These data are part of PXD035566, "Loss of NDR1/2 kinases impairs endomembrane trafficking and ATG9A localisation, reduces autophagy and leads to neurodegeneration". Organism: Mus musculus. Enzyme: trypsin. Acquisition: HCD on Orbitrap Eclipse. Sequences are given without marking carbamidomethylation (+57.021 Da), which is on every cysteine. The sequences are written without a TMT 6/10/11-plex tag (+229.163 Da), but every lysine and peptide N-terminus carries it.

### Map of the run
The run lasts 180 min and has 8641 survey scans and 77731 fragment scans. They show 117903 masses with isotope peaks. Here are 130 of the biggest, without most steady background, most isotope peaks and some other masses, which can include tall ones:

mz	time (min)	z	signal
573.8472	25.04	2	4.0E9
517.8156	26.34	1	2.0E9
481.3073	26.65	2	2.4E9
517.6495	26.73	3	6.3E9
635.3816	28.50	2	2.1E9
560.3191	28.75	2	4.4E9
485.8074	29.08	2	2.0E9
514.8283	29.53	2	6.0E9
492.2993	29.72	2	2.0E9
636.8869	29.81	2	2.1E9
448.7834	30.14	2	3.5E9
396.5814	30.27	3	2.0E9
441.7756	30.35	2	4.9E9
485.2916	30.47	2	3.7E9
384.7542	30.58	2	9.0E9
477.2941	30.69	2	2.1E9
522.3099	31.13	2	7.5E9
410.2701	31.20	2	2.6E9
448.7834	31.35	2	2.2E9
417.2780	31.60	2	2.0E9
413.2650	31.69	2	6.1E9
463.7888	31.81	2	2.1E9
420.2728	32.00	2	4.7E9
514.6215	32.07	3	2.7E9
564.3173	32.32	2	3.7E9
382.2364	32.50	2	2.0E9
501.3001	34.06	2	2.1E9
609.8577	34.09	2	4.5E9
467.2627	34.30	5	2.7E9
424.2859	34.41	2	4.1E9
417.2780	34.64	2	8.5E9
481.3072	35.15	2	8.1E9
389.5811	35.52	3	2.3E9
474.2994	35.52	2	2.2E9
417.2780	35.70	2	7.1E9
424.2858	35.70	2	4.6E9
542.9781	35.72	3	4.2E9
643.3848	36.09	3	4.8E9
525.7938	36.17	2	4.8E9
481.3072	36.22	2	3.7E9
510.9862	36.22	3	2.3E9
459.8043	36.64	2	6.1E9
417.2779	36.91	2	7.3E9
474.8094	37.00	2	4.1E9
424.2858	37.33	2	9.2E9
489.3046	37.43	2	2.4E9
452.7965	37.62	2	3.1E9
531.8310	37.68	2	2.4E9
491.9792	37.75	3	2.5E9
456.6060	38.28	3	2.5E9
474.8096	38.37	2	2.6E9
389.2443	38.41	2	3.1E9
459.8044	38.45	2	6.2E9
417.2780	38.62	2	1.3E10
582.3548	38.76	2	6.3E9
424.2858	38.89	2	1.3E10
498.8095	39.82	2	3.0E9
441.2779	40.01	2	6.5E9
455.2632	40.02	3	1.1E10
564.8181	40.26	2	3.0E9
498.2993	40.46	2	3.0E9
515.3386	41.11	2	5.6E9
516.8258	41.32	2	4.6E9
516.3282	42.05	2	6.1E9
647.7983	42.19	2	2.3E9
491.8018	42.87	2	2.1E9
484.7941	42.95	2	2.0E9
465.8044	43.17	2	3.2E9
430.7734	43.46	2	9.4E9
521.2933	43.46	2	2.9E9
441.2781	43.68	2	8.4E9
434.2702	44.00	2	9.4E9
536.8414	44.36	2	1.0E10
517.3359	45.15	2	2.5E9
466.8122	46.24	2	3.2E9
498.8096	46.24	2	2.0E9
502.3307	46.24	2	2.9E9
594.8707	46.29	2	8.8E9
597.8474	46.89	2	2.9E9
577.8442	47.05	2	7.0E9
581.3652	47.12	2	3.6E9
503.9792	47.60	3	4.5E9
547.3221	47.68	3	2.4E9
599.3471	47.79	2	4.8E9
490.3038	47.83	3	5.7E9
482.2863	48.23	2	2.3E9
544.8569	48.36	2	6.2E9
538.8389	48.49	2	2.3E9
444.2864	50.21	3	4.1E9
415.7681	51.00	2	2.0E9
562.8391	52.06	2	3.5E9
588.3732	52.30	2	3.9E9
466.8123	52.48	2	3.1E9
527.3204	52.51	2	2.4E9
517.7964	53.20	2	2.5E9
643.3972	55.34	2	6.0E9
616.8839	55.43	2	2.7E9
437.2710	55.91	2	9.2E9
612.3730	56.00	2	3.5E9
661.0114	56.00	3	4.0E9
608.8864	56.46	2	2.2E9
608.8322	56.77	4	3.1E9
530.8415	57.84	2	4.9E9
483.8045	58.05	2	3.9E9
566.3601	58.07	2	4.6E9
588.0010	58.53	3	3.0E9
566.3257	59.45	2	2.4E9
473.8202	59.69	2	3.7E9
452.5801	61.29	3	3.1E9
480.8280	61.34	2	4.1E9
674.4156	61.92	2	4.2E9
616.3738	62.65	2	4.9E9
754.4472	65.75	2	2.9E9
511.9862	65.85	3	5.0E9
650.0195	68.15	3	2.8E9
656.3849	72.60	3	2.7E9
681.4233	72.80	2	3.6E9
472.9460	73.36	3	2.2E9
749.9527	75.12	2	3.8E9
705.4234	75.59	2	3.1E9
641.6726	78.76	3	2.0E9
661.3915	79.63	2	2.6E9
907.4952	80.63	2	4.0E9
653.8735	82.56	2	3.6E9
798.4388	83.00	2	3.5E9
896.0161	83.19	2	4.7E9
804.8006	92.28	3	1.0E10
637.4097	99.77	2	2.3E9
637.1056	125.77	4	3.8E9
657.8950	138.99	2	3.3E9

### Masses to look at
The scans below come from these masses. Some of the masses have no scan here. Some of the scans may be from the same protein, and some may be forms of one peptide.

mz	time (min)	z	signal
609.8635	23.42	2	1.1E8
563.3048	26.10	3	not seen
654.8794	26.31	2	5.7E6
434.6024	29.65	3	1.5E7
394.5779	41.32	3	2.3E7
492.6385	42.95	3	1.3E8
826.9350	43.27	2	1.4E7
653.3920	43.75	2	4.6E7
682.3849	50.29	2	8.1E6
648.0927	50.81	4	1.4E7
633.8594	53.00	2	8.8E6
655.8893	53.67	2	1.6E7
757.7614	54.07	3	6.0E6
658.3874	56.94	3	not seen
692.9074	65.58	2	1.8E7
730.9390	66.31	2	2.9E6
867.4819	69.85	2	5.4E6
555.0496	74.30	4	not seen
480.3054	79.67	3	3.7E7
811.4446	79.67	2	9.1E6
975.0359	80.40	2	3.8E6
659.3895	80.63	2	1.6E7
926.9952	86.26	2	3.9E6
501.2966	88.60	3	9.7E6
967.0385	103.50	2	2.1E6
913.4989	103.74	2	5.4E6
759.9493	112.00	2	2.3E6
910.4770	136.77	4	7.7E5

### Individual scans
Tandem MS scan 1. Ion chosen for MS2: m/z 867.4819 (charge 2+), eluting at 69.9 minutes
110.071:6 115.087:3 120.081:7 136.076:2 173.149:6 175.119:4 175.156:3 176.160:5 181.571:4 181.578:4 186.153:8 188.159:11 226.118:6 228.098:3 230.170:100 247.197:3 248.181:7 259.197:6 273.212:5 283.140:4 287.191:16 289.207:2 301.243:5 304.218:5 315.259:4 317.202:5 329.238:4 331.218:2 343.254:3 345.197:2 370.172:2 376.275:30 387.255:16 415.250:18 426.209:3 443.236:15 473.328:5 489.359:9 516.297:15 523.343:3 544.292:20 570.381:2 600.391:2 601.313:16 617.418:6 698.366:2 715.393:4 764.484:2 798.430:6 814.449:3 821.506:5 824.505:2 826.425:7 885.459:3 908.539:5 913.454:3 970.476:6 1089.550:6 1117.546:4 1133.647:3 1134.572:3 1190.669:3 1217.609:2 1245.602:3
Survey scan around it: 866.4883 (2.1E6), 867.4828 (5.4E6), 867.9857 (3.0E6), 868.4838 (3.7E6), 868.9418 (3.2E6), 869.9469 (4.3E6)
Matches: {"GQEGPQSGFQLK": "99%"}
Source protein: 480-kDa ankyrinG (Ank3, W6PPR4)
Ions assigned:
| m/z | ion |
|---|---|
| 120.081 | imm. F |
| 226.118 | internal PQ |
| 230.170 | cleaved tag |
| 259.197 | a1 |
| 283.140 | internal GPQ |
| 287.191 | b1 |
| 370.172 | internal GPQS |
| 376.275 | y1 |
| 387.255 | a2 |
| 415.250 | b2 |
| 489.359 | y2 |
| 516.297 | a3 |
| 544.292 | b3 |
| 600.391 | y3-NH3 |
| 601.313 | b4 |
| 617.418 | y3 |
| 698.366 | b5 |
| 764.484 | y4 |
| 798.430 | a6 |
| 821.506 | y5 |
| 826.425 | b6 |
| 885.459 | a7 |
| 908.539 | y6 |
| 913.454 | b7 |
| 970.476 | b8 |
| 1089.550 | a9 |
| 1117.546 | b9 |
| 1133.647 | y8 |
| 1190.669 | y9 |
| 1217.609 | a10 |
| 1245.602 | b10 |

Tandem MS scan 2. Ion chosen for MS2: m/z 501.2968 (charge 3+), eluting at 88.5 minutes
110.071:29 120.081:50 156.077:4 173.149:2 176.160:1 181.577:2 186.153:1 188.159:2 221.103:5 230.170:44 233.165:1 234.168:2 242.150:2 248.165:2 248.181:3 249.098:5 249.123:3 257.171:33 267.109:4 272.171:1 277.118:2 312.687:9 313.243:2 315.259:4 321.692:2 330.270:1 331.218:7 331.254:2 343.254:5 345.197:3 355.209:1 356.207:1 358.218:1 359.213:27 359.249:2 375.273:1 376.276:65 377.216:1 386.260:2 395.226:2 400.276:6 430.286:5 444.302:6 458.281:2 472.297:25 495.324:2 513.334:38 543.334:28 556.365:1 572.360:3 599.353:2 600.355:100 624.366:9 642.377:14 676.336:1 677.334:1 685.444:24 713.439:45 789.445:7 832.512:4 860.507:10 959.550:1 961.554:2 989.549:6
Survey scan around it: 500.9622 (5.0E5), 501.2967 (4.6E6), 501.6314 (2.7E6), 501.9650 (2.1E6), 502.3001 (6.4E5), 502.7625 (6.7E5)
Matches: {"ELAGLFEHK": "99%"}
Source protein: 480-kDa ankyrinG (Ank3, W6PPR4)
Ions assigned:
| m/z | ion |
|---|---|
| 110.071 | imm. H |
| 120.081 | imm. F |
| 230.170 | cleaved tag |
| 242.150 | internal LAG |
| 249.098 | internal EH-H2O |
| 249.123 | internal FE-CO |
| 257.171 | y2++ |
| 267.109 | internal EH |
| 277.118 | internal FE |
| 312.687 | y3-H2O++ |
| 321.692 | y3++ |
| 331.218 | a1 |
| 359.213 | b1 |
| 359.249 | y1-NH3 |
| 376.276 | y1 |
| 395.226 | y4++ |
| 444.302 | a2 |
| 472.297 | b2 |
| 495.324 | y2-H2O |
| 513.334 | y2 |
| 543.334 | b3 |
| 572.360 | a4 |
| 600.355 | b4 |
| 624.366 | y3-H2O |
| 642.377 | y3 |
| 685.444 | a5 |
| 713.439 | b5 |
| 789.445 | y4 |
| 832.512 | a6 |
| 860.507 | b6 |
| 959.550 | y6 |
| 961.554 | a7 |
| 989.549 | b7 |

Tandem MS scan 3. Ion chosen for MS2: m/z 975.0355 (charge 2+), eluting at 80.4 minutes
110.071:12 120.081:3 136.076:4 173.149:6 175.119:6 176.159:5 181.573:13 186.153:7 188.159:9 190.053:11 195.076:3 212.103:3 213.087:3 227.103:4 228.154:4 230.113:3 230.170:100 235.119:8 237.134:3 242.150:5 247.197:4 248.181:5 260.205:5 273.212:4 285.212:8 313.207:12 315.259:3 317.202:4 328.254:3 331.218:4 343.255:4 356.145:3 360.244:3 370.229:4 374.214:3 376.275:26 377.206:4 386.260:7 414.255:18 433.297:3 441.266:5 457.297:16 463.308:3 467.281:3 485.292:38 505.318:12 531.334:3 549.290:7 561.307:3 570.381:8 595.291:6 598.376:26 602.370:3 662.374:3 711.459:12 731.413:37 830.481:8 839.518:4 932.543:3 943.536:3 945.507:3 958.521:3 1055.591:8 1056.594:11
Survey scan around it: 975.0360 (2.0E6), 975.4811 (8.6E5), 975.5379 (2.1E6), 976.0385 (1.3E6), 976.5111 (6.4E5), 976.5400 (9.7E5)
Matches: {"M[Oxidation]TAILQTDVPEEK": "99%"}
Source protein: 480-kDa ankyrinG (Ank3, W6PPR4)
Ions assigned:
| m/z | ion |
|---|---|
| 230.170 | cleaved tag |
| 376.275 | y1 |
| 377.206 | b1 |
| 414.255 | b2-CH4SO |
| 485.292 | b3-CH4SO |
| 505.318 | y2 |
| 549.290 | b3 |
| 598.376 | b4-CH4SO |
| 662.374 | b4 |
| 711.459 | b5-CH4SO |
| 731.413 | y4 |
| 830.481 | y5 |
| 839.518 | b6-CH4SO |
| 945.507 | y6 |
| 1055.591 | b8-CH4SO |

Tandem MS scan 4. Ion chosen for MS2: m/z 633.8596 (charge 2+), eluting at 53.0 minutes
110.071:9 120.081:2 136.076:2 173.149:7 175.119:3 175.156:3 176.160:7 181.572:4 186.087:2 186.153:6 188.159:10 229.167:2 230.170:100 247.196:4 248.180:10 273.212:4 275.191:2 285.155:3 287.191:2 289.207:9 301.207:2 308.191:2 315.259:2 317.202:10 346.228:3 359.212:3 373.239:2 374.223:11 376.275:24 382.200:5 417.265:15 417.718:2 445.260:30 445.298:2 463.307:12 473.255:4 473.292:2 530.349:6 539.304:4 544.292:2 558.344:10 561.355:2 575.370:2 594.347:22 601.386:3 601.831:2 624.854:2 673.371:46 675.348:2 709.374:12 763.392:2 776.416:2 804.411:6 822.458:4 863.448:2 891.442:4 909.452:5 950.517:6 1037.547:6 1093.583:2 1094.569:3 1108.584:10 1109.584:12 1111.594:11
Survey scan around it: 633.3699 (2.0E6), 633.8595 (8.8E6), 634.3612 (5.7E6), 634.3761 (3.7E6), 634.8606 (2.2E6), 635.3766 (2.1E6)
Matches: {"SGAIDMSK": "99%"}
Source protein: 480-kDa ankyrinG (Ank3, W6PPR4)
Ions assigned:
| m/z | ion |
|---|---|
| 230.170 | cleaved tag |
| 289.207 | a1 |
| 317.202 | b1 |
| 346.228 | a2 |
| 374.223 | b2 |
| 376.275 | y1 |
| 417.265 | a3 |
| 445.260 | b3 |
| 445.298 | y2-H2O |
| 463.307 | y2 |
| 530.349 | a4 |
| 558.344 | b4 |
| 594.347 | y3 |
| 624.854 | precursor-H2O++ |
| 673.371 | b5 |
| 709.374 | y4 |
| 776.416 | a6 |
| 804.411 | b6 |
| 822.458 | y5 |
| 863.448 | a7 |
| 891.442 | b7 |
| 950.517 | y7 |

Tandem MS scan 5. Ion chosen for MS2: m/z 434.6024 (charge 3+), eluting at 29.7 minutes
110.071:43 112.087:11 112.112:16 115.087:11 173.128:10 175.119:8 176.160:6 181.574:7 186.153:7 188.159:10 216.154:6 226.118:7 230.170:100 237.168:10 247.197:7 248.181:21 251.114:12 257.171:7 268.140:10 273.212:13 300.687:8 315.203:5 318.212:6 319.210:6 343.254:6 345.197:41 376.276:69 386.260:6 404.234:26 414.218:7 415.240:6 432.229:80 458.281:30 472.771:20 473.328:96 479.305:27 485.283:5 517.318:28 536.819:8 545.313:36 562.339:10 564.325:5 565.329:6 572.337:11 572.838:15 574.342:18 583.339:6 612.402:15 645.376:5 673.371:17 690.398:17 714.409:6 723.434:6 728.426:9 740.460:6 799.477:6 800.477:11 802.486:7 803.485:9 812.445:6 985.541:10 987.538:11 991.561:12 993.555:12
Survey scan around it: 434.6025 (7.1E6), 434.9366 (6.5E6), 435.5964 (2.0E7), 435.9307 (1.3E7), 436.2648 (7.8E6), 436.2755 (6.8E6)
Matches: {"DSIQRPK": "99%"}
Source protein: 480-kDa ankyrinG (Ank3, W6PPR4)
Ions assigned:
| m/z | ion |
|---|---|
| 112.087 | imm. R-NH3 |
| 230.170 | cleaved tag |
| 237.168 | y2++ |
| 345.197 | b1 |
| 376.276 | y1 |
| 404.234 | a2 |
| 414.218 | b2-H2O |
| 415.240 | b5++ |
| 432.229 | b2 |
| 473.328 | y2 |
| 479.305 | y6++ |
| 485.283 | internal SIQR |
| 517.318 | a3 |
| 545.313 | b3 |
| 612.402 | y3-NH3 |
| 645.376 | a4 |
| 673.371 | b4 |
| 740.460 | y4-NH3 |
| 812.445 | b5-NH3 |

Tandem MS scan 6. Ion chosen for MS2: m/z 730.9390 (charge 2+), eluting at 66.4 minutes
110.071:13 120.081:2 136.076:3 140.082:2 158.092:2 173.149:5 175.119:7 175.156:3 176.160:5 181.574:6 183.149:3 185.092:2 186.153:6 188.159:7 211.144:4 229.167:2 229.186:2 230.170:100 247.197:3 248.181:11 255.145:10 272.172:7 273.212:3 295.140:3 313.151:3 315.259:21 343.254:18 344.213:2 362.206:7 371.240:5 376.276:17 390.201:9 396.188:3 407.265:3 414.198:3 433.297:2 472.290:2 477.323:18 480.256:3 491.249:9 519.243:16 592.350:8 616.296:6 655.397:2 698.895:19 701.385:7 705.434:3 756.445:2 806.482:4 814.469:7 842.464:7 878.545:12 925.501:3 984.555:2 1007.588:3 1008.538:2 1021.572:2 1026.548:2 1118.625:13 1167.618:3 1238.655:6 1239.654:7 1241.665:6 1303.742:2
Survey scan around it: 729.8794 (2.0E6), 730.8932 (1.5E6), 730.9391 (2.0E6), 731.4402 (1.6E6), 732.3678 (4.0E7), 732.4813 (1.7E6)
Matches: {"LPSQTIDTK": "99%"}
Source protein: 480-kDa ankyrinG (Ank3, W6PPR4)
Ions assigned:
| m/z | ion |
|---|---|
| 230.170 | cleaved tag |
| 295.140 | internal PSQ-H2O |
| 313.151 | internal PSQ |
| 315.259 | a1 |
| 343.254 | b1 |
| 344.213 | y4-H2O++ |
| 376.276 | y1 |
| 414.198 | internal PSQT |
| 477.323 | y2 |
| 592.350 | y3 |
| 655.397 | b4 |
| 705.434 | y4 |
| 756.445 | b5 |
| 806.482 | y5 |
| 984.555 | b7 |
| 1021.572 | y7 |
| 1118.625 | y8 |

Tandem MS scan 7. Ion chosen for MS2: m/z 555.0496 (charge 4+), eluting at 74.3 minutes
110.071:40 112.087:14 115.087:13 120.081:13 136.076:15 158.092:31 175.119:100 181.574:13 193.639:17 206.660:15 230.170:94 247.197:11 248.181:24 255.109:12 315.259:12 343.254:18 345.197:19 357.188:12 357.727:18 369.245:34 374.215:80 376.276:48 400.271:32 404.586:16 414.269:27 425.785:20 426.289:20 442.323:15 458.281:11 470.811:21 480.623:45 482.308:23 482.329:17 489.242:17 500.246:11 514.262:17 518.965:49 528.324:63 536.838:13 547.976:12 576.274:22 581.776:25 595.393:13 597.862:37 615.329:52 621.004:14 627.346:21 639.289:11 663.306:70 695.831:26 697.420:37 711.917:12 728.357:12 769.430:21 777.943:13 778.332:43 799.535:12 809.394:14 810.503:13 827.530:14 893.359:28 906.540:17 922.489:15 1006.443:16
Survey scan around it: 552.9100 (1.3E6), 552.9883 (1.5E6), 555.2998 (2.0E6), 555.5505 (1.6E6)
Matches: {"RLTGGLLDRLDDSSDQAR": "99%"}
Source protein: 480-kDa ankyrinG (Ank3, W6PPR4)
Ions assigned:
| m/z | ion |
|---|---|
| 112.087 | imm. R-NH3 |
| 158.092 | y1-NH3 |
| 175.119 | y1 |
| 193.639 | b1++ |
| 230.170 | cleaved tag |
| 357.188 | y3-NH3 |
| 357.727 | b5++ |
| 374.215 | y3 |
| 404.586 | b9+++ |
| 414.269 | b6++ |
| 470.811 | b7++ |
| 480.623 | b11+++ |
| 482.329 | b2-NH3 |
| 489.242 | y4 |
| 500.246 | internal DRLD |
| 518.965 | b12+++ |
| 528.324 | b8++ |
| 547.976 | b13+++ |
| 576.274 | y5 |
| 581.776 | y10++ |
| 597.862 | b9-NH3++ |
| 615.329 | b15+++ |
| 639.289 | y11++ |
| 663.306 | y6 |
| 695.831 | y12++ |
| 697.420 | b5-NH3 |
| 711.917 | b11-NH3++ |
| 769.430 | b12-NH3++ |
| 777.943 | b12++ |
| 778.332 | y7 |
| 799.535 | a6 |
| 809.394 | y15++ |
| 810.503 | b6-NH3 |
| 827.530 | b6 |
| 893.359 | y8 |
| 922.489 | b15++ |
| 1006.443 | y9 |

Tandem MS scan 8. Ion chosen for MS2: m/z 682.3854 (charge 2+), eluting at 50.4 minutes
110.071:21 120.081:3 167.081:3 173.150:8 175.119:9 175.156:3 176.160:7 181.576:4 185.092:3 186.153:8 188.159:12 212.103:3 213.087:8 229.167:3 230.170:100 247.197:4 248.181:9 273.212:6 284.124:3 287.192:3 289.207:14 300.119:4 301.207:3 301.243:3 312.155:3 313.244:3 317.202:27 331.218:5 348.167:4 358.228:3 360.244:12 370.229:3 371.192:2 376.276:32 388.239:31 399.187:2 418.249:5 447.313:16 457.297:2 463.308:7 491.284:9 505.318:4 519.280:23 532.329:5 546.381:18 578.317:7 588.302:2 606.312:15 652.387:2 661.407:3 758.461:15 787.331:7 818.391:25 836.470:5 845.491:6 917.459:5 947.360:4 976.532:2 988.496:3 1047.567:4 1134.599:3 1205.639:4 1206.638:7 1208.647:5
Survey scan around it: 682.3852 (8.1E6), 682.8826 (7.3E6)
Matches: {"SAMSPDVAK": "99%"}
Source protein: 480-kDa ankyrinG (Ank3, W6PPR4)
Ions assigned:
| m/z | ion |
|---|---|
| 167.081 | internal SP-H2O |
| 185.092 | internal SP |
| 213.087 | internal PD |
| 230.170 | cleaved tag |
| 289.207 | a1 |
| 300.119 | internal SPD |
| 312.155 | internal PDV |
| 317.202 | b1 |
| 360.244 | a2 |
| 370.229 | b2-H2O |
| 376.276 | y1 |
| 388.239 | b2 |
| 399.187 | internal SPDV |
| 447.313 | y2 |
| 491.284 | a3 |
| 519.280 | b3 |
| 546.381 | y3 |
| 578.317 | a4 |
| 588.302 | b4-H2O |
| 606.312 | b4 |
| 661.407 | y4 |
| 758.461 | y5 |
| 818.391 | b6 |
| 845.491 | y6 |
| 917.459 | b7 |
| 976.532 | y7 |
| 988.496 | b8 |
| 1047.567 | y8 |

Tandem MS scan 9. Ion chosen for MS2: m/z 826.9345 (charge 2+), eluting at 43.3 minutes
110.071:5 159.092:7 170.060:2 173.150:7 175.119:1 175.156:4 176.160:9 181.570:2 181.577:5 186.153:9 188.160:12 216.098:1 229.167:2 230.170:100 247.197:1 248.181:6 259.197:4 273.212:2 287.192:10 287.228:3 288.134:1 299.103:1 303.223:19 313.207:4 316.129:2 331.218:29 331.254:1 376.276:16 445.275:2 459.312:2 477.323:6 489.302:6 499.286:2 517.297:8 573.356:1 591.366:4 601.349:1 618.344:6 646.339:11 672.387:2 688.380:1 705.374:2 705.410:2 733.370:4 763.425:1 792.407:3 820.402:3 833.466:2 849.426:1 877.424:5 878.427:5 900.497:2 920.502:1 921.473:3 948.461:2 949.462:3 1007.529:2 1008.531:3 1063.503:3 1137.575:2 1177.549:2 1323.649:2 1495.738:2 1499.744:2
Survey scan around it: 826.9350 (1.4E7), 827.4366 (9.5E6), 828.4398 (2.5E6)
Matches: {"TWESSGANNTK": "99%"}
Source protein: 480-kDa ankyrinG (Ank3, W6PPR4)
Ions assigned:
| m/z | ion |
|---|---|
| 159.092 | imm. W |
| 216.098 | internal SGA |
| 230.170 | cleaved tag |
| 303.223 | a1 |
| 331.218 | b1 |
| 376.276 | y1 |
| 459.312 | y2-H2O |
| 477.323 | y2 |
| 489.302 | a2 |
| 499.286 | b2-H2O |
| 517.297 | b2 |
| 573.356 | y3-H2O |
| 591.366 | y3 |
| 618.344 | a3 |
| 646.339 | b3 |
| 688.380 | y4-NH3 |
| 705.374 | a4 |
| 705.410 | y4 |
| 733.370 | b4 |
| 792.407 | a5 |
| 820.402 | b5 |
| 833.466 | y6 |
| 849.426 | a6 |
| 877.424 | b6 |
| 878.427 | b6 iso1 |
| 920.502 | y7 |
| 948.461 | b7 |
| 1007.529 | y8 |

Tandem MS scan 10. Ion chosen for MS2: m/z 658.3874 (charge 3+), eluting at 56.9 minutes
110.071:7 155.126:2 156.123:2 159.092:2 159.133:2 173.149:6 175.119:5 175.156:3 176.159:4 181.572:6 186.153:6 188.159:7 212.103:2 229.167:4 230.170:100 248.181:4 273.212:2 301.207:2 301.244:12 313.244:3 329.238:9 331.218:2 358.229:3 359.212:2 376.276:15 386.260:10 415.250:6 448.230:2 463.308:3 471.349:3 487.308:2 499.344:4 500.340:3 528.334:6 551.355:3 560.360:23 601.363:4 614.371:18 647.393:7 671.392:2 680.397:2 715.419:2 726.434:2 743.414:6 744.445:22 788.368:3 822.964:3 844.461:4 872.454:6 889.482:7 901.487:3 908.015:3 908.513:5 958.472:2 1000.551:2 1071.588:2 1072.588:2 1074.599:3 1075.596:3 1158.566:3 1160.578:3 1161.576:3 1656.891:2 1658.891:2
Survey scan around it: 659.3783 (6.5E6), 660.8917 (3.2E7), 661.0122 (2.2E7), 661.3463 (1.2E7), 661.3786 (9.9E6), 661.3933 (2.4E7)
Matches: {"VGLDEEKPSPSK": "99%"}
Source protein: 480-kDa ankyrinG (Ank3, W6PPR4)
Ions assigned:
| m/z | ion |
|---|---|
| 230.170 | cleaved tag |
| 301.244 | a1 |
| 329.238 | b1 |
| 376.276 | y1 |
| 386.260 | b2 |
| 463.308 | y2 |
| 471.349 | a3 |
| 499.344 | b3 |
| 551.355 | y6++ |
| 560.360 | y3 |
| 614.371 | b4 |
| 647.393 | y4 |
| 671.392 | y8-H2O++ |
| 680.397 | y8++ |
| 715.419 | a5 |
| 726.434 | y5-H2O |
| 743.414 | b5 |
| 744.445 | y5 |
| 822.964 | y11++ |
| 844.461 | a6 |
| 872.454 | b6 |

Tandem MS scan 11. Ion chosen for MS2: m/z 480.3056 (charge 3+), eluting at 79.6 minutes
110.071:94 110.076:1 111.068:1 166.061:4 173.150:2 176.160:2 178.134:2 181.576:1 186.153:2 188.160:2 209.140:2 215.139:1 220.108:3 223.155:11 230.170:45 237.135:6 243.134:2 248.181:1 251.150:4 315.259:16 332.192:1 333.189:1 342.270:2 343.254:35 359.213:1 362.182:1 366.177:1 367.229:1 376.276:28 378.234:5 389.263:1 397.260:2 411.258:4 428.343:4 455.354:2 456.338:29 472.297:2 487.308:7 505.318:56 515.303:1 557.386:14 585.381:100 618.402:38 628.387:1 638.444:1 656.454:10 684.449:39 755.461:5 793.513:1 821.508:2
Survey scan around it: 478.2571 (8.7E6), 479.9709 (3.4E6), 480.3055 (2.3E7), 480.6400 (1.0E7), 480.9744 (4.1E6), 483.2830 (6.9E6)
Matches: {"IIEVHIEK": "99%"}
Source protein: 480-kDa ankyrinG (Ank3, W6PPR4)
Ions assigned:
| m/z | ion |
|---|---|
| 110.071 | imm. H |
| 209.140 | internal VH-CO |
| 215.139 | internal IE-CO |
| 223.155 | internal HI-CO |
| 230.170 | cleaved tag |
| 237.135 | internal VH |
| 243.134 | internal IE |
| 251.150 | internal HI |
| 315.259 | a1 |
| 343.254 | b1 |
| 366.177 | internal EVH |
| 376.276 | y1 |
| 378.234 | y4++ |
| 411.258 | b5++ |
| 428.343 | a2 |
| 456.338 | b2 |
| 487.308 | y2-H2O |
| 505.318 | y2 |
| 557.386 | a3 |
| 585.381 | b3 |
| 618.402 | y3 |
| 656.454 | a4 |
| 684.449 | b4 |
| 755.461 | y4 |
| 793.513 | a5 |
| 821.508 | b5 |

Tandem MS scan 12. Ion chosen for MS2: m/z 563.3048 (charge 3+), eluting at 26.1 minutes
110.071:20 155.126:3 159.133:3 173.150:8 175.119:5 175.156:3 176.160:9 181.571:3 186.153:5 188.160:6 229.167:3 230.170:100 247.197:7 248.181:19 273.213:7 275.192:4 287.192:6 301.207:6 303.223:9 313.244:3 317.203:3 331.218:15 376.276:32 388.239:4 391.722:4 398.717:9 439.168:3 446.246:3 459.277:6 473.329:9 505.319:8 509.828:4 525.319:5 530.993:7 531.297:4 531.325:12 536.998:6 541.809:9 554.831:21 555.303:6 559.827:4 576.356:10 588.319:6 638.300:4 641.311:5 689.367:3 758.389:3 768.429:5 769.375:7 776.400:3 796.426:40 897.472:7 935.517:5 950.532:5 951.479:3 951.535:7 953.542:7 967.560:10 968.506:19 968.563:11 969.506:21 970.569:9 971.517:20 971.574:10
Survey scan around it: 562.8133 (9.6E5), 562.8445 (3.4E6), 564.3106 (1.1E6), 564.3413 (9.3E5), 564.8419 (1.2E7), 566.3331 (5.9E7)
Matches: {"SAAETSAQHAEK": "99%"}
Source protein: 480-kDa ankyrinG (Ank3, W6PPR4)
Ions assigned:
| m/z | ion |
|---|---|
| 110.071 | imm. H |
| 230.170 | cleaved tag |
| 317.203 | b1 |
| 376.276 | y1 |
| 388.239 | b2 |
| 459.277 | b3 |
| 505.319 | y2 |
| 576.356 | y3 |
| 588.319 | b4 |
| 689.367 | b5 |
| 758.389 | b6-H2O |
| 776.400 | b6 |

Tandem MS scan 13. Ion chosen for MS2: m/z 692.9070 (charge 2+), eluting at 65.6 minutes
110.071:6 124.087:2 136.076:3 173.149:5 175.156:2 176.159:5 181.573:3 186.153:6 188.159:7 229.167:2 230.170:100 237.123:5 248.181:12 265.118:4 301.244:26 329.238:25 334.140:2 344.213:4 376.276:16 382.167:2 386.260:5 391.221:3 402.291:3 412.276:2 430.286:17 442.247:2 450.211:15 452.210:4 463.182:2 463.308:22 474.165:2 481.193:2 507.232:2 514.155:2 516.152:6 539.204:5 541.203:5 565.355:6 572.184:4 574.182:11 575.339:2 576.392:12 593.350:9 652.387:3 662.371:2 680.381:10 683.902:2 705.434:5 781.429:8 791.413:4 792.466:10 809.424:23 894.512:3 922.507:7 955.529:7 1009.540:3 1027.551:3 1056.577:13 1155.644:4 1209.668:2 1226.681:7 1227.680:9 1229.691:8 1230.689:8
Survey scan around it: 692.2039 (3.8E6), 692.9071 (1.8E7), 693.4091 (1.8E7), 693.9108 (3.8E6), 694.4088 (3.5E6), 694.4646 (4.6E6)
Matches: {"VTYSEISK": "99%"}
Source protein: 480-kDa ankyrinG (Ank3, W6PPR4)
Ions assigned:
| m/z | ion |
|---|---|
| 136.076 | imm. Y |
| 230.170 | cleaved tag |
| 237.123 | internal TY-CO |
| 265.118 | internal TY |
| 301.244 | a1 |
| 329.238 | b1 |
| 344.213 | y4-H2O++ |
| 376.276 | y1 |
| 402.291 | a2 |
| 412.276 | b2-H2O |
| 430.286 | b2 |
| 463.308 | y2 |
| 481.193 | internal TYSE |
| 565.355 | a3 |
| 575.339 | b3-H2O |
| 576.392 | y3 |
| 593.350 | b3 |
| 652.387 | a4 |
| 662.371 | b4-H2O |
| 680.381 | b4 |
| 683.902 | precursor-H2O++ |
| 705.434 | y4 |
| 781.429 | a5 |
| 791.413 | b5-H2O |
| 792.466 | y5 |
| 809.424 | b5 |
| 894.512 | a6 |
| 922.507 | b6 |
| 955.529 | y6 |
| 1009.540 | b7 |
| 1056.577 | y7 |

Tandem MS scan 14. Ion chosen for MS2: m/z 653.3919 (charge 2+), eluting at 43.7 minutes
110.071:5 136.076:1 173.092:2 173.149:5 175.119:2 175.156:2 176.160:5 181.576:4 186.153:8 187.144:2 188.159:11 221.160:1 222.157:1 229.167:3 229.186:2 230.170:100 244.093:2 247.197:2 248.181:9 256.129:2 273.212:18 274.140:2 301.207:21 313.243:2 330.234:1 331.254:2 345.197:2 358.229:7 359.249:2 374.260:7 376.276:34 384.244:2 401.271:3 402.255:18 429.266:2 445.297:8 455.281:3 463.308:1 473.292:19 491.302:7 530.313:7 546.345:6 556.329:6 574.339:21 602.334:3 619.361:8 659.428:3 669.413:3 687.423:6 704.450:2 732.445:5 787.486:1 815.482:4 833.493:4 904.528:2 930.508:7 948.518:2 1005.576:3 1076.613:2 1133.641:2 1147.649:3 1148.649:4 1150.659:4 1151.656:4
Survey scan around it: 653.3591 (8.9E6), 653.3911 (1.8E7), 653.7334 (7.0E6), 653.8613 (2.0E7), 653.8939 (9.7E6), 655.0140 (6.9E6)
Matches: {"ATATLQDK": "99%"}
Source protein: 480-kDa ankyrinG (Ank3, W6PPR4)
Ions assigned:
| m/z | ion |
|---|---|
| 173.092 | internal TA |
| 230.170 | cleaved tag |
| 244.093 | internal QD |
| 256.129 | internal TAT-H2O |
| 273.212 | a1 |
| 274.140 | internal TAT |
| 301.207 | b1 |
| 359.249 | y1-NH3 |
| 374.260 | a2 |
| 376.276 | y1 |
| 384.244 | b2-H2O |
| 402.255 | b2 |
| 445.297 | a3 |
| 455.281 | b3-H2O |
| 473.292 | b3 |
| 491.302 | y2 |
| 546.345 | a4 |
| 556.329 | b4-H2O |
| 574.339 | b4 |
| 602.334 | y3-NH3 |
| 619.361 | y3 |
| 659.428 | a5 |
| 669.413 | b5-H2O |
| 687.423 | b5 |
| 732.445 | y4 |
| 787.486 | a6 |
| 815.482 | b6 |
| 833.493 | y5 |
| 904.528 | y6 |
| 930.508 | b7 |
| 1005.576 | y7 |

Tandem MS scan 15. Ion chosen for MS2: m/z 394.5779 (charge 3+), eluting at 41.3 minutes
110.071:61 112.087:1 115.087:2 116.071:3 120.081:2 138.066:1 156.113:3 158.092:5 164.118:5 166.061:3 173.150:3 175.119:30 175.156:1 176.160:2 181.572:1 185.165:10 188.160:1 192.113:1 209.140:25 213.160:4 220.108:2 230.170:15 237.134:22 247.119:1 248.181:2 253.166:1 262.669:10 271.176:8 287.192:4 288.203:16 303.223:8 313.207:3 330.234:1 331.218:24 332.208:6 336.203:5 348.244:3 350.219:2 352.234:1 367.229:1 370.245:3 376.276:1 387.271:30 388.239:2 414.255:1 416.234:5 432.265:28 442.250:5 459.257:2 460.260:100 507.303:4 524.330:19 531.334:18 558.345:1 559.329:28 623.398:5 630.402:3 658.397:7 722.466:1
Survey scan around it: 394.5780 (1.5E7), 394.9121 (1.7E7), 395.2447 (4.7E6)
Matches: {"TEVVHVIR": "99%"}
Source protein: 480-kDa ankyrinG (Ank3, W6PPR4)
Ions assigned:
| m/z | ion |
|---|---|
| 110.071 | imm. H |
| 112.087 | imm. R-NH3 |
| 158.092 | y1-NH3 |
| 175.119 | y1 |
| 185.165 | internal VI-CO |
| 209.140 | internal VH-CO |
| 213.160 | internal VI |
| 230.170 | cleaved tag |
| 237.134 | internal VH |
| 262.669 | y4++ |
| 271.176 | y2-NH3 |
| 288.203 | y2 |
| 303.223 | a1 |
| 331.218 | b1 |
| 336.203 | internal VVH |
| 350.219 | internal HVI |
| 370.245 | y3-NH3 |
| 387.271 | y3 |
| 432.265 | a2 |
| 442.250 | b2-H2O |
| 460.260 | b2 |
| 507.303 | y4-NH3 |
| 524.330 | y4 |
| 531.334 | a3 |
| 559.329 | b3 |
| 623.398 | y5 |
| 630.402 | a4 |
| 658.397 | b4 |
| 722.466 | y6 |

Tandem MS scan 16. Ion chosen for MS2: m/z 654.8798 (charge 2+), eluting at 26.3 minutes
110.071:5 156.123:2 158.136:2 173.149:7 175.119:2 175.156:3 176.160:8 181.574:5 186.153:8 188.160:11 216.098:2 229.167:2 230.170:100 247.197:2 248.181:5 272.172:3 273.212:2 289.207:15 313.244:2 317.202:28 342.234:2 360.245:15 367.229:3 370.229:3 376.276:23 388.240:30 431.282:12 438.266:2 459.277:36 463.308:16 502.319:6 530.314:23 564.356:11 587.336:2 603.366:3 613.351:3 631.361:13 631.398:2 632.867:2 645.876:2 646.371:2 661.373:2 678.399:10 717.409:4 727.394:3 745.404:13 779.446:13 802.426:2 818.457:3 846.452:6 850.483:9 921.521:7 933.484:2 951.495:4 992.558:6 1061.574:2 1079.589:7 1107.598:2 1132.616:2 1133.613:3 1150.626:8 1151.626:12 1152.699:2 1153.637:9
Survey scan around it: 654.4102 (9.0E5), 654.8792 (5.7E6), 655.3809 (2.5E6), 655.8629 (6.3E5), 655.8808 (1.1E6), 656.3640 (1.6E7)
Matches: {"SAAATNTSK": "99%"}
Source protein: 480-kDa ankyrinG (Ank3, W6PPR4)
Ions assigned:
| m/z | ion |
|---|---|
| 216.098 | internal TN |
| 230.170 | cleaved tag |
| 289.207 | a1 |
| 317.202 | b1 |
| 360.245 | a2 |
| 370.229 | b2-H2O |
| 376.276 | y1 |
| 388.240 | b2 |
| 431.282 | a3 |
| 459.277 | b3 |
| 463.308 | y2 |
| 502.319 | a4 |
| 530.314 | b4 |
| 564.356 | y3 |
| 603.366 | a5 |
| 613.351 | b5-H2O |
| 631.361 | b5 |
| 645.876 | precursor-H2O++ |
| 646.371 | precursor-NH3++ |
| 661.373 | y4-NH3 |
| 678.399 | y4 |
| 717.409 | a6 |
| 727.394 | b6-H2O |
| 745.404 | b6 |
| 779.446 | y5 |
| 818.457 | a7 |
| 846.452 | b7 |
| 850.483 | y6 |
| 921.521 | y7 |
| 933.484 | b8 |
| 992.558 | y8 |

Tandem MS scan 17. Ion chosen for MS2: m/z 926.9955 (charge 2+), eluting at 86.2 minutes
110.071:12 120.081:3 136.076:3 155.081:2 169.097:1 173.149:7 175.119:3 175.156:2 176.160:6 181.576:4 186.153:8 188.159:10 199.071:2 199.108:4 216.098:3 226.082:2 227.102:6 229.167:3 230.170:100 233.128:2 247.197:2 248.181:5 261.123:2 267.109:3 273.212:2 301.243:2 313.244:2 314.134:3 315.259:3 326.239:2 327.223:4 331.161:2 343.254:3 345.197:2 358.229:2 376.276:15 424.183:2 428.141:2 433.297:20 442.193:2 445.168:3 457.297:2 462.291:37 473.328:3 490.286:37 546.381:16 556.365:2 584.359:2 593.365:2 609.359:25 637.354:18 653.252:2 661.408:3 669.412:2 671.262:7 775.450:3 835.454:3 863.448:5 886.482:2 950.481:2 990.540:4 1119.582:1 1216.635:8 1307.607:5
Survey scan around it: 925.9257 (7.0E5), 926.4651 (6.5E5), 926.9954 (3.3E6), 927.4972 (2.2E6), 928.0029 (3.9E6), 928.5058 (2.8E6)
Matches: {"PYFPESQNDIGK": "99%"}
Source protein: 480-kDa ankyrinG (Ank3, W6PPR4)
Ions assigned:
| m/z | ion |
|---|---|
| 120.081 | imm. F |
| 136.076 | imm. Y |
| 199.108 | internal PE-CO |
| 216.098 | internal SQ |
| 227.102 | internal PE |
| 230.170 | cleaved tag |
| 314.134 | internal PES |
| 327.223 | b1 |
| 376.276 | y1 |
| 433.297 | y2 |
| 442.193 | internal PESQ |
| 445.168 | internal SQND |
| 462.291 | a2 |
| 490.286 | b2 |
| 546.381 | y3 |
| 609.359 | a3 |
| 637.354 | b3 |
| 661.408 | y4 |
| 671.262 | internal PESQND |
| 775.450 | y5 |
| 835.454 | a5 |
| 863.448 | b5 |
| 886.482 | y6-NH3 |
| 950.481 | b6 |
| 990.540 | y7 |
| 1119.582 | y8 |
| 1216.635 | y9 |
| 1307.607 | b9 |

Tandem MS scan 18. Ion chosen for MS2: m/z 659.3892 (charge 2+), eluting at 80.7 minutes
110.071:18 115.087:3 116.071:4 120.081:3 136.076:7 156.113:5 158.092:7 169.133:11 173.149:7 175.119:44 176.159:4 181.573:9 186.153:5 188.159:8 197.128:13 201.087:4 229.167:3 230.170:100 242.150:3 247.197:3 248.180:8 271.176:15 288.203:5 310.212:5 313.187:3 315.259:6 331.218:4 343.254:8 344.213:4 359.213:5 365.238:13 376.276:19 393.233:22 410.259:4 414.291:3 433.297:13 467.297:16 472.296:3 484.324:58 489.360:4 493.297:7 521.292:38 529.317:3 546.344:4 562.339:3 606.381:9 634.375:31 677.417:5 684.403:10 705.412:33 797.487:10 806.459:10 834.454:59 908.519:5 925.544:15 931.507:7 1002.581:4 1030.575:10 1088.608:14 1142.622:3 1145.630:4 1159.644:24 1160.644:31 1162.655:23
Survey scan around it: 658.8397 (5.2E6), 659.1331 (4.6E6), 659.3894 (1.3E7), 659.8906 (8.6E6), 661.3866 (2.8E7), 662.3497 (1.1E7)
Matches: {"YQLAEPVIR": "99%"}
Source protein: 480-kDa ankyrinG (Ank3, W6PPR4)
Ions assigned:
| m/z | ion |
|---|---|
| 136.076 | imm. Y |
| 158.092 | y1-NH3 |
| 169.133 | internal PV-CO |
| 175.119 | y1 |
| 197.128 | internal PV |
| 201.087 | internal AE |
| 230.170 | cleaved tag |
| 242.150 | internal QL |
| 271.176 | y2-NH3 |
| 288.203 | y2 |
| 310.212 | internal PVI |
| 313.187 | internal QLA |
| 365.238 | a1 |
| 393.233 | b1 |
| 467.297 | y4-NH3 |
| 484.324 | y4 |
| 493.297 | a2 |
| 521.292 | b2 |
| 606.381 | a3 |
| 634.375 | b3 |
| 677.417 | a4 |
| 684.403 | y6 |
| 705.412 | b4 |
| 797.487 | y7 |
| 806.459 | a5 |
| 834.454 | b5 |
| 908.519 | y8-NH3 |
| 925.544 | y8 |
| 931.507 | b6 |
| 1002.581 | a7 |
| 1030.575 | b7 |

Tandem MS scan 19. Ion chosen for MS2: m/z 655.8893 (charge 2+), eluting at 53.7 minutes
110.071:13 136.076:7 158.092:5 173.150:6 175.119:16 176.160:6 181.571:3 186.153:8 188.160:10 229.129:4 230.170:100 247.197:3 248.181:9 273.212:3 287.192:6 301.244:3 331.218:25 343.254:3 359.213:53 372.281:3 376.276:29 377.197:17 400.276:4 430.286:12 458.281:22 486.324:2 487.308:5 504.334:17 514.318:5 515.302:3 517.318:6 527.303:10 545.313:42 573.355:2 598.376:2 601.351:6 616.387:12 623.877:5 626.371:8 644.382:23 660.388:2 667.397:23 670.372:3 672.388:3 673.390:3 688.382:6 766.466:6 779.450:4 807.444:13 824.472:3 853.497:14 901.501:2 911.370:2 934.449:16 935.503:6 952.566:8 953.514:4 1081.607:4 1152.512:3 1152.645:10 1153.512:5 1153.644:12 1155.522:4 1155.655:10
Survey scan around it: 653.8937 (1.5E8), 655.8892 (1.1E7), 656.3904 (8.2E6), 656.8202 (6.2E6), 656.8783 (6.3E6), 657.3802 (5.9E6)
Matches: {"EVSVYQK": "99%"}
Source protein: 480-kDa ankyrinG (Ank3, W6PPR4)
Ions assigned:
| m/z | ion |
|---|---|
| 136.076 | imm. Y |
| 230.170 | cleaved tag |
| 331.218 | a1 |
| 359.213 | b1 |
| 376.276 | y1 |
| 430.286 | a2 |
| 458.281 | b2 |
| 486.324 | y2-H2O |
| 487.308 | y2-NH3 |
| 504.334 | y2 |
| 517.318 | a3 |
| 527.303 | b3-H2O |
| 545.313 | b3 |
| 616.387 | a4 |
| 626.371 | b4-H2O |
| 644.382 | b4 |
| 667.397 | y3 |
| 766.466 | y4 |
| 779.450 | a5 |
| 807.444 | b5 |
| 853.497 | y5 |
| 935.503 | b6 |
| 952.566 | y6 |
Probably mixed in: GLNSSMDMAR (2+), giving y1 175.119, y3 377.197, b2 400.276, b3 514.318, b4 601.351, b5 688.382, y8 911.370, b7 934.449

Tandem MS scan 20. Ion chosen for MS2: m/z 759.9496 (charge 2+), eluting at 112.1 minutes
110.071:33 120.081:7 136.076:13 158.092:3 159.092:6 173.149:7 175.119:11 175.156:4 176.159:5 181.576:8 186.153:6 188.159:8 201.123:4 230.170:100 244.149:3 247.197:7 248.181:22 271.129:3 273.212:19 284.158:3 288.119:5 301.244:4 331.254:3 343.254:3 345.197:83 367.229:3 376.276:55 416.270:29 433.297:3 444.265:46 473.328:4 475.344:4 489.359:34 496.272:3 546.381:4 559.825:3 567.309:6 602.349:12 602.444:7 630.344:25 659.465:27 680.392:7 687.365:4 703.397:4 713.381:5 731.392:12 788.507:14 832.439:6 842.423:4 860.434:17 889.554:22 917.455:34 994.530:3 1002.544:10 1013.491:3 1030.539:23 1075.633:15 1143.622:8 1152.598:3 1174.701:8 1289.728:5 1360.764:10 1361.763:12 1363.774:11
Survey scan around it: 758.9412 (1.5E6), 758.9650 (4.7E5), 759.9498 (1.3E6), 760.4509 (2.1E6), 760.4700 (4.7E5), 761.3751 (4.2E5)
Matches: {"DVWTEGILK": "99%"}
Source protein: 480-kDa ankyrinG (Ank3, W6PPR4)
Ions assigned:
| m/z | ion |
|---|---|
| 159.092 | imm. W |
| 230.170 | cleaved tag |
| 288.119 | internal TEG |
| 345.197 | b1 |
| 376.276 | y1 |
| 416.270 | a2 |
| 444.265 | b2 |
| 489.359 | y2 |
| 602.349 | a3 |
| 602.444 | y3 |
| 630.344 | b3 |
| 659.465 | y4 |
| 703.397 | a4 |
| 713.381 | b4-H2O |
| 731.392 | b4 |
| 788.507 | y5 |
| 832.439 | a5 |
| 842.423 | b5-H2O |
| 860.434 | b5 |
| 889.554 | y6 |
| 917.455 | b6 |
| 1002.544 | a7 |
| 1030.539 | b7 |
| 1075.633 | y7 |
| 1143.622 | b8 |
| 1174.701 | y8 |

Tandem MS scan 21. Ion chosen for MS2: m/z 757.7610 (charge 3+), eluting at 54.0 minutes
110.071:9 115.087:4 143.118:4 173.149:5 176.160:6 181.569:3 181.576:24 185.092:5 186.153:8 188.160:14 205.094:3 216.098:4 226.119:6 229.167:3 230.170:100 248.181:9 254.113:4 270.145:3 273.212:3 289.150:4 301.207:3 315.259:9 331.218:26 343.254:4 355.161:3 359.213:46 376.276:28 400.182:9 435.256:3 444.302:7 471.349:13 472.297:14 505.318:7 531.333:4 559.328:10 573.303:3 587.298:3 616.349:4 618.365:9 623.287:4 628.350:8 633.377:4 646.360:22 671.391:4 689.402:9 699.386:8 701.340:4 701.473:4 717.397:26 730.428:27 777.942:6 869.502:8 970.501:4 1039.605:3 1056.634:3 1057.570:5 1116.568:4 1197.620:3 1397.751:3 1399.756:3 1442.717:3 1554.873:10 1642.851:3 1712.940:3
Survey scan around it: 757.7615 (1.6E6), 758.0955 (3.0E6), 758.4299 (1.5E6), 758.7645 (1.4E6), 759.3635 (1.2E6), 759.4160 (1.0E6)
Matches: {"EISSAPSSQVGIRPQEK": "99%"}
Source protein: 480-kDa ankyrinG (Ank3, W6PPR4)
Ions assigned:
| m/z | ion |
|---|---|
| 185.092 | internal PS |
| 216.098 | internal SQ |
| 226.119 | internal PQ |
| 230.170 | cleaved tag |
| 331.218 | a1 |
| 355.161 | internal PQE |
| 359.213 | b1 |
| 376.276 | y1 |
| 400.182 | internal PSSQ |
| 435.256 | y5-NH3++ |
| 444.302 | a2 |
| 472.297 | b2 |
| 505.318 | y2 |
| 531.333 | a3 |
| 559.328 | b3 |
| 616.349 | y3-NH3 |
| 618.365 | a4 |
| 628.350 | b4-H2O |
| 633.377 | y3 |
| 646.360 | b4 |
| 689.402 | a5 |
| 699.386 | b5-H2O |
| 717.397 | b5 |
| 730.428 | y4 |
| 777.942 | y12++ |
| 869.502 | y5-NH3 |
| 970.501 | b8-H2O |
| 1039.605 | y7-NH3 |
| 1056.634 | y7 |
| 1116.568 | b9 |
| 1197.620 | b10-H2O |
| 1554.873 | y12 |
| 1712.940 | y14 |

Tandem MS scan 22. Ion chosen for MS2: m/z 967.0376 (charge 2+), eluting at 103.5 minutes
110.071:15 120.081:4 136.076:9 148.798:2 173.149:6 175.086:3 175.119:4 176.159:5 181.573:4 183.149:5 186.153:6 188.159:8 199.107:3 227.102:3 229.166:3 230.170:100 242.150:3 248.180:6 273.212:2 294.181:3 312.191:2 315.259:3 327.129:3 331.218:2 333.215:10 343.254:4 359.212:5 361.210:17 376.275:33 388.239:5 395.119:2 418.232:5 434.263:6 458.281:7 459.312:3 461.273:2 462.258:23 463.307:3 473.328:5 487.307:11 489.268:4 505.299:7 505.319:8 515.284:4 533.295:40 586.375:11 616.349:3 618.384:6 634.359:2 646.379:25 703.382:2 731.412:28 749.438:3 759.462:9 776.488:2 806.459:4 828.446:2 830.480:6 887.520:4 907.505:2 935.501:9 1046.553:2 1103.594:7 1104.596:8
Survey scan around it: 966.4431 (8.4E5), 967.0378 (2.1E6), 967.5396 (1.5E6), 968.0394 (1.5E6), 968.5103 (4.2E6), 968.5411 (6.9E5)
Against scan 3, the neutral mass is about 16.00 Da lighter. The peaks in common include that scan's y1, y2, y4 and y5. Shifted by that mass: that scan's b1 to 361.210, b3 to 533.295, b4 to 646.379.
Matches: {"MTAILQTDVPEEK": "99%"}
Source protein: 480-kDa ankyrinG (Ank3, W6PPR4)
Ions assigned:
| m/z | ion |
|---|---|
| 199.107 | internal PE-CO |
| 227.102 | internal PE |
| 230.170 | cleaved tag |
| 242.150 | internal LQ |
| 333.215 | a1 |
| 361.210 | b1 |
| 376.275 | y1 |
| 434.263 | a2 |
| 462.258 | b2 |
| 487.307 | y2-H2O |
| 505.299 | a3 |
| 505.319 | y2 |
| 515.284 | b3-H2O |
| 533.295 | b3 |
| 616.349 | y3-H2O |
| 618.384 | a4 |
| 634.359 | y3 |
| 646.379 | b4 |
| 731.412 | y4 |
| 759.462 | b5 |
| 830.480 | y5 |
| 887.520 | b6 |
| 1046.553 | y7 |
| 1103.594 | b8 |
| 1104.596 | b8 iso1 |

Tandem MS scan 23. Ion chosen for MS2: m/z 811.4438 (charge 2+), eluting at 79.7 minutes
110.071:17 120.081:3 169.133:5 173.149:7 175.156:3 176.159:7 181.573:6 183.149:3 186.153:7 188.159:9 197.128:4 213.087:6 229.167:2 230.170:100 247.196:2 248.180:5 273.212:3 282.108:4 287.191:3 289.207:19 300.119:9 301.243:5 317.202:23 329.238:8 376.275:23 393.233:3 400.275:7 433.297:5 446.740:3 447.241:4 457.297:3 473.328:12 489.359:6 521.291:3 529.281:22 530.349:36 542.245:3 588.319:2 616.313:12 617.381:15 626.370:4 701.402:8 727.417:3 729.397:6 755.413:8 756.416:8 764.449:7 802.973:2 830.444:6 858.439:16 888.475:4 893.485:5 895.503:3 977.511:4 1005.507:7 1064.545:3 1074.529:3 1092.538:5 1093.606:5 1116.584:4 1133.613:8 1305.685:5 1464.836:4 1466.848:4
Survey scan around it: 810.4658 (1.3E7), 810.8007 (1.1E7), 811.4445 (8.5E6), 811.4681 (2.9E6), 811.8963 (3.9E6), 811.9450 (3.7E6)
Matches: {"SPDSLEFSPGK": "99%"}
Source protein: 480-kDa ankyrinG (Ank3, W6PPR4)
Ions assigned:
| m/z | ion |
|---|---|
| 120.081 | imm. F |
| 230.170 | cleaved tag |
| 282.108 | internal PDS-H2O |
| 289.207 | a1 |
| 300.119 | internal PDS |
| 317.202 | b1 |
| 376.275 | y1 |
| 433.297 | y2 |
| 529.281 | b3 |
| 530.349 | y3 |
| 542.245 | internal PDSLE |
| 588.319 | a4 |
| 616.313 | b4 |
| 617.381 | y4 |
| 701.402 | a5 |
| 729.397 | b5 |
| 764.449 | y5 |
| 830.444 | a6 |
| 858.439 | b6 |
| 893.485 | y6 |
| 977.511 | a7 |
| 1005.507 | b7 |
| 1064.545 | a8 |
| 1074.529 | b8-H2O |
| 1092.538 | b8 |
| 1093.606 | y8 |
| 1305.685 | y10 |

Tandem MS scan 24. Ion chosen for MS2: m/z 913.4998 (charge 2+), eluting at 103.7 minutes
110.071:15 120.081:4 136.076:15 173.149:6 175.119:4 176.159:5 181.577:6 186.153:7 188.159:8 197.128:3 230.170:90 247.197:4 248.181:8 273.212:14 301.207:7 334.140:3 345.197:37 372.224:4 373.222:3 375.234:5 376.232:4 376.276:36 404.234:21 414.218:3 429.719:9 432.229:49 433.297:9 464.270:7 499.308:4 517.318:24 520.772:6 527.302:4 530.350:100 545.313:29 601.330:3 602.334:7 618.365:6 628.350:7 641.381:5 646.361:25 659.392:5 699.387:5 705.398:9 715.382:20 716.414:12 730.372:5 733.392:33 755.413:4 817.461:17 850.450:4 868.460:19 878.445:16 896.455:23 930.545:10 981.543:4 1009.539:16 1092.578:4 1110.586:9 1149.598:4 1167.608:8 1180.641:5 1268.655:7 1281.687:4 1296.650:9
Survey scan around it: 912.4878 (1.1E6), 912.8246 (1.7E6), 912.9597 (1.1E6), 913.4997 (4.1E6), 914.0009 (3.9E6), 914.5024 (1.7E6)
Matches: {"DSITSYLTGEPGK": "99%"}
Source protein: 480-kDa ankyrinG (Ank3, W6PPR4)
Ions assigned:
| m/z | ion |
|---|---|
| 136.076 | imm. Y |
| 230.170 | cleaved tag |
| 345.197 | b1 |
| 376.276 | y1 |
| 404.234 | a2 |
| 414.218 | b2-H2O |
| 432.229 | b2 |
| 433.297 | y2 |
| 517.318 | a3 |
| 527.302 | b3-H2O |
| 530.350 | y3 |
| 545.313 | b3 |
| 618.365 | a4 |
| 628.350 | b4-H2O |
| 641.381 | y4-H2O |
| 646.361 | b4 |
| 659.392 | y4 |
| 699.387 | y5-NH3 |
| 705.398 | a5 |
| 715.382 | b5-H2O |
| 716.414 | y5 |
| 733.392 | b5 |
| 817.461 | y6 |
| 868.460 | a6 |
| 878.445 | b6-H2O |
| 896.455 | b6 |
| 930.545 | y7 |
| 981.543 | a7 |
| 1009.539 | b7 |
| 1092.578 | b8-H2O |
| 1110.586 | b8 |
| 1149.598 | b9-H2O |
| 1167.608 | b9 |
| 1180.641 | y9 |
| 1268.655 | a10 |
| 1281.687 | y10 |
| 1296.650 | b10 |

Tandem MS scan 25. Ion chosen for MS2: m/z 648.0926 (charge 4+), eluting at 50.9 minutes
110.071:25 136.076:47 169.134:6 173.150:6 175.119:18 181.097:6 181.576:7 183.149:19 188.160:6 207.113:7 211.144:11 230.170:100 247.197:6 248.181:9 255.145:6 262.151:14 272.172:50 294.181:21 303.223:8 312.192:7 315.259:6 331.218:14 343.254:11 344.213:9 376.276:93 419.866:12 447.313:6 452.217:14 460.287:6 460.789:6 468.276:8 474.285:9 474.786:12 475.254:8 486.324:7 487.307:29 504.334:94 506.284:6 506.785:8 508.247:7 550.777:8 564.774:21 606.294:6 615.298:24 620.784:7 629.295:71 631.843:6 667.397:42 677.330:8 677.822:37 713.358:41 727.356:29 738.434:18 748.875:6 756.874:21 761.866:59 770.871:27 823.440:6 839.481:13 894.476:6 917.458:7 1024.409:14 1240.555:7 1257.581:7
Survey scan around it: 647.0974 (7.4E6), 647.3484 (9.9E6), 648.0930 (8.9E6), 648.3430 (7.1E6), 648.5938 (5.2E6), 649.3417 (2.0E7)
Matches: {"THGCGRTEEPVSPLTAYQK": "99%"}
Source protein: 480-kDa ankyrinG (Ank3, W6PPR4)
Ions assigned:
| m/z | ion |
|---|---|
| 110.071 | imm. H |
| 136.076 | imm. Y |
| 183.149 | internal PL-CO |
| 211.144 | internal PL |
| 230.170 | cleaved tag |
| 294.181 | internal PLT-H2O |
| 303.223 | a1 |
| 312.192 | internal PLT |
| 331.218 | b1 |
| 376.276 | y1 |
| 419.866 | b9+++ |
| 452.217 | b10+++ |
| 468.276 | b2 |
| 486.324 | y2-H2O |
| 487.307 | y2-NH3 |
| 504.334 | y2 |
| 564.774 | b8++ |
| 620.784 | b9-NH3++ |
| 629.295 | b9++ |
| 667.397 | y3 |
| 677.822 | b10++ |
| 727.356 | b11++ |
| 738.434 | y4 |
| 761.866 | b12-H2O++ |
| 770.871 | b12++ |
| 839.481 | y5 |
| 917.458 | b15-H2O++ |
| 1240.555 | b9-NH3 |
| 1257.581 | b9 |

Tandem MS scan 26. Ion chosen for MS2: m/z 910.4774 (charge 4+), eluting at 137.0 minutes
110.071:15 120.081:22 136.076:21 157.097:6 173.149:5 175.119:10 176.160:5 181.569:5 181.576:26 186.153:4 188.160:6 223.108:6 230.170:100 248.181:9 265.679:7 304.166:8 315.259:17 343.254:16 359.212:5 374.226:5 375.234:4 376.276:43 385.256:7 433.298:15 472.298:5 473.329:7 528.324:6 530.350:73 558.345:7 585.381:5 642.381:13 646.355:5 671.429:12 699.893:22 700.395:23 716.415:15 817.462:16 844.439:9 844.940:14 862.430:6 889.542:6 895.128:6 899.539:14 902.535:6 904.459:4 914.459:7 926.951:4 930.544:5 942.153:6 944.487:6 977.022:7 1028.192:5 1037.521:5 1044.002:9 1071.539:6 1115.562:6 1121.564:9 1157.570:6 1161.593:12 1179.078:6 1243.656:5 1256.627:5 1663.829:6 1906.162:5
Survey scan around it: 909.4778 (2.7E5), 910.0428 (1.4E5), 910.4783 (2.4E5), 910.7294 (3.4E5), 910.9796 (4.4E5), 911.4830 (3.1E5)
Against scan 24, the neutral mass is about 1812.90 Da heavier. The peaks in common include that scan's y1, y2, y3, y5, y6 and y7.
Matches: {"LTGGLLDRLDDSSDQARDSITSYLTGEPGK": "90%"}
Source protein: 480-kDa ankyrinG (Ank3, W6PPR4)
Ions assigned:
| m/z | ion |
|---|---|
| 136.076 | imm. Y |
| 230.170 | cleaved tag |
| 265.679 | y3++ |
| 315.259 | a1 |
| 343.254 | b1 |
| 376.276 | y1 |
| 433.298 | y2 |
| 473.329 | a3 |
| 528.324 | b8++ |
| 530.350 | y3 |
| 558.345 | b4 |
| 642.381 | b10++ |
| 671.429 | b5 |
| 699.893 | b11++ |
| 700.395 | b11++ iso1 |
| 716.415 | y5 |
| 817.462 | y6 |
| 844.439 | b14++ |
| 844.940 | b14++ iso1 |
| 899.539 | b7 |
| 930.544 | y7 |

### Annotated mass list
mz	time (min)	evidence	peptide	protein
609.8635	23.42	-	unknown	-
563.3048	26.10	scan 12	SAAETSAQHAEK	Ank3
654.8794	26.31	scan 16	SAAATNTSK	Ank3
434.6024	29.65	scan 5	DSIQRPK	Ank3
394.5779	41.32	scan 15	TEVVHVIR	Ank3
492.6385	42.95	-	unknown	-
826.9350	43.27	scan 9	TWESSGANNTK	Ank3
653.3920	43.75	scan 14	ATATLQDK	Ank3
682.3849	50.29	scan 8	SAMSPDVAK	Ank3
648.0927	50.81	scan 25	THGCGRTEEPVSPLTAYQK	Ank3
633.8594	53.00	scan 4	SGAIDMSK	Ank3
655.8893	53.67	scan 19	EVSVYQK	Ank3
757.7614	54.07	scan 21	EISSAPSSQVGIRPQEK	Ank3
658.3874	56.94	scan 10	VGLDEEKPSPSK	Ank3
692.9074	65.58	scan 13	VTYSEISK	Ank3
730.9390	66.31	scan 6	LPSQTIDTK	Ank3
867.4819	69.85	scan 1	GQEGPQSGFQLK	Ank3
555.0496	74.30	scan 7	RLTGGLLDRLDDSSDQAR	Ank3
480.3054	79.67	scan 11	IIEVHIEK	Ank3
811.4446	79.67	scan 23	SPDSLEFSPGK	Ank3
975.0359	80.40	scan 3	M[Oxidation]TAILQTDVPEEK	Ank3
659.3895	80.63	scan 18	YQLAEPVIR	Ank3
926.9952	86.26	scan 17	PYFPESQNDIGK	Ank3
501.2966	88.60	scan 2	ELAGLFEHK	Ank3
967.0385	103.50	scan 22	MTAILQTDVPEEK	Ank3
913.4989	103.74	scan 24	DSITSYLTGEPGK	Ank3
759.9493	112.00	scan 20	DVWTEGILK	Ank3
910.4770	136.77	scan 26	LTGGLLDRLDDSSDQARDSITSYLTGEPGK	Ank3

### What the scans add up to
- Scans 1, 2, 3, 4, 5, 6, 7, 8, 9, 10, 11, 12, 13, 14, 15, 16, 17, 18, 19, 20, 21, 22, 23, 24, 25 and 26: 25 peptides of 480-kDa ankyrinG (Ank3, W6PPR4). These scans cover residues 1736-1743, 1914-1926, 2157-2164, 2279-2308, 2319-2326, 2347-2353, 2691-2702, 2843-2853, 3007-3014, 3034-3044, 3213-3219, 3267-3275, 3406-3414, 3416-3424, 3445-3456, 3587-3594, 3676-3684, 3733-3749, 4172-4202, 4221-4232 and 4243-4261 of its 4332 residues.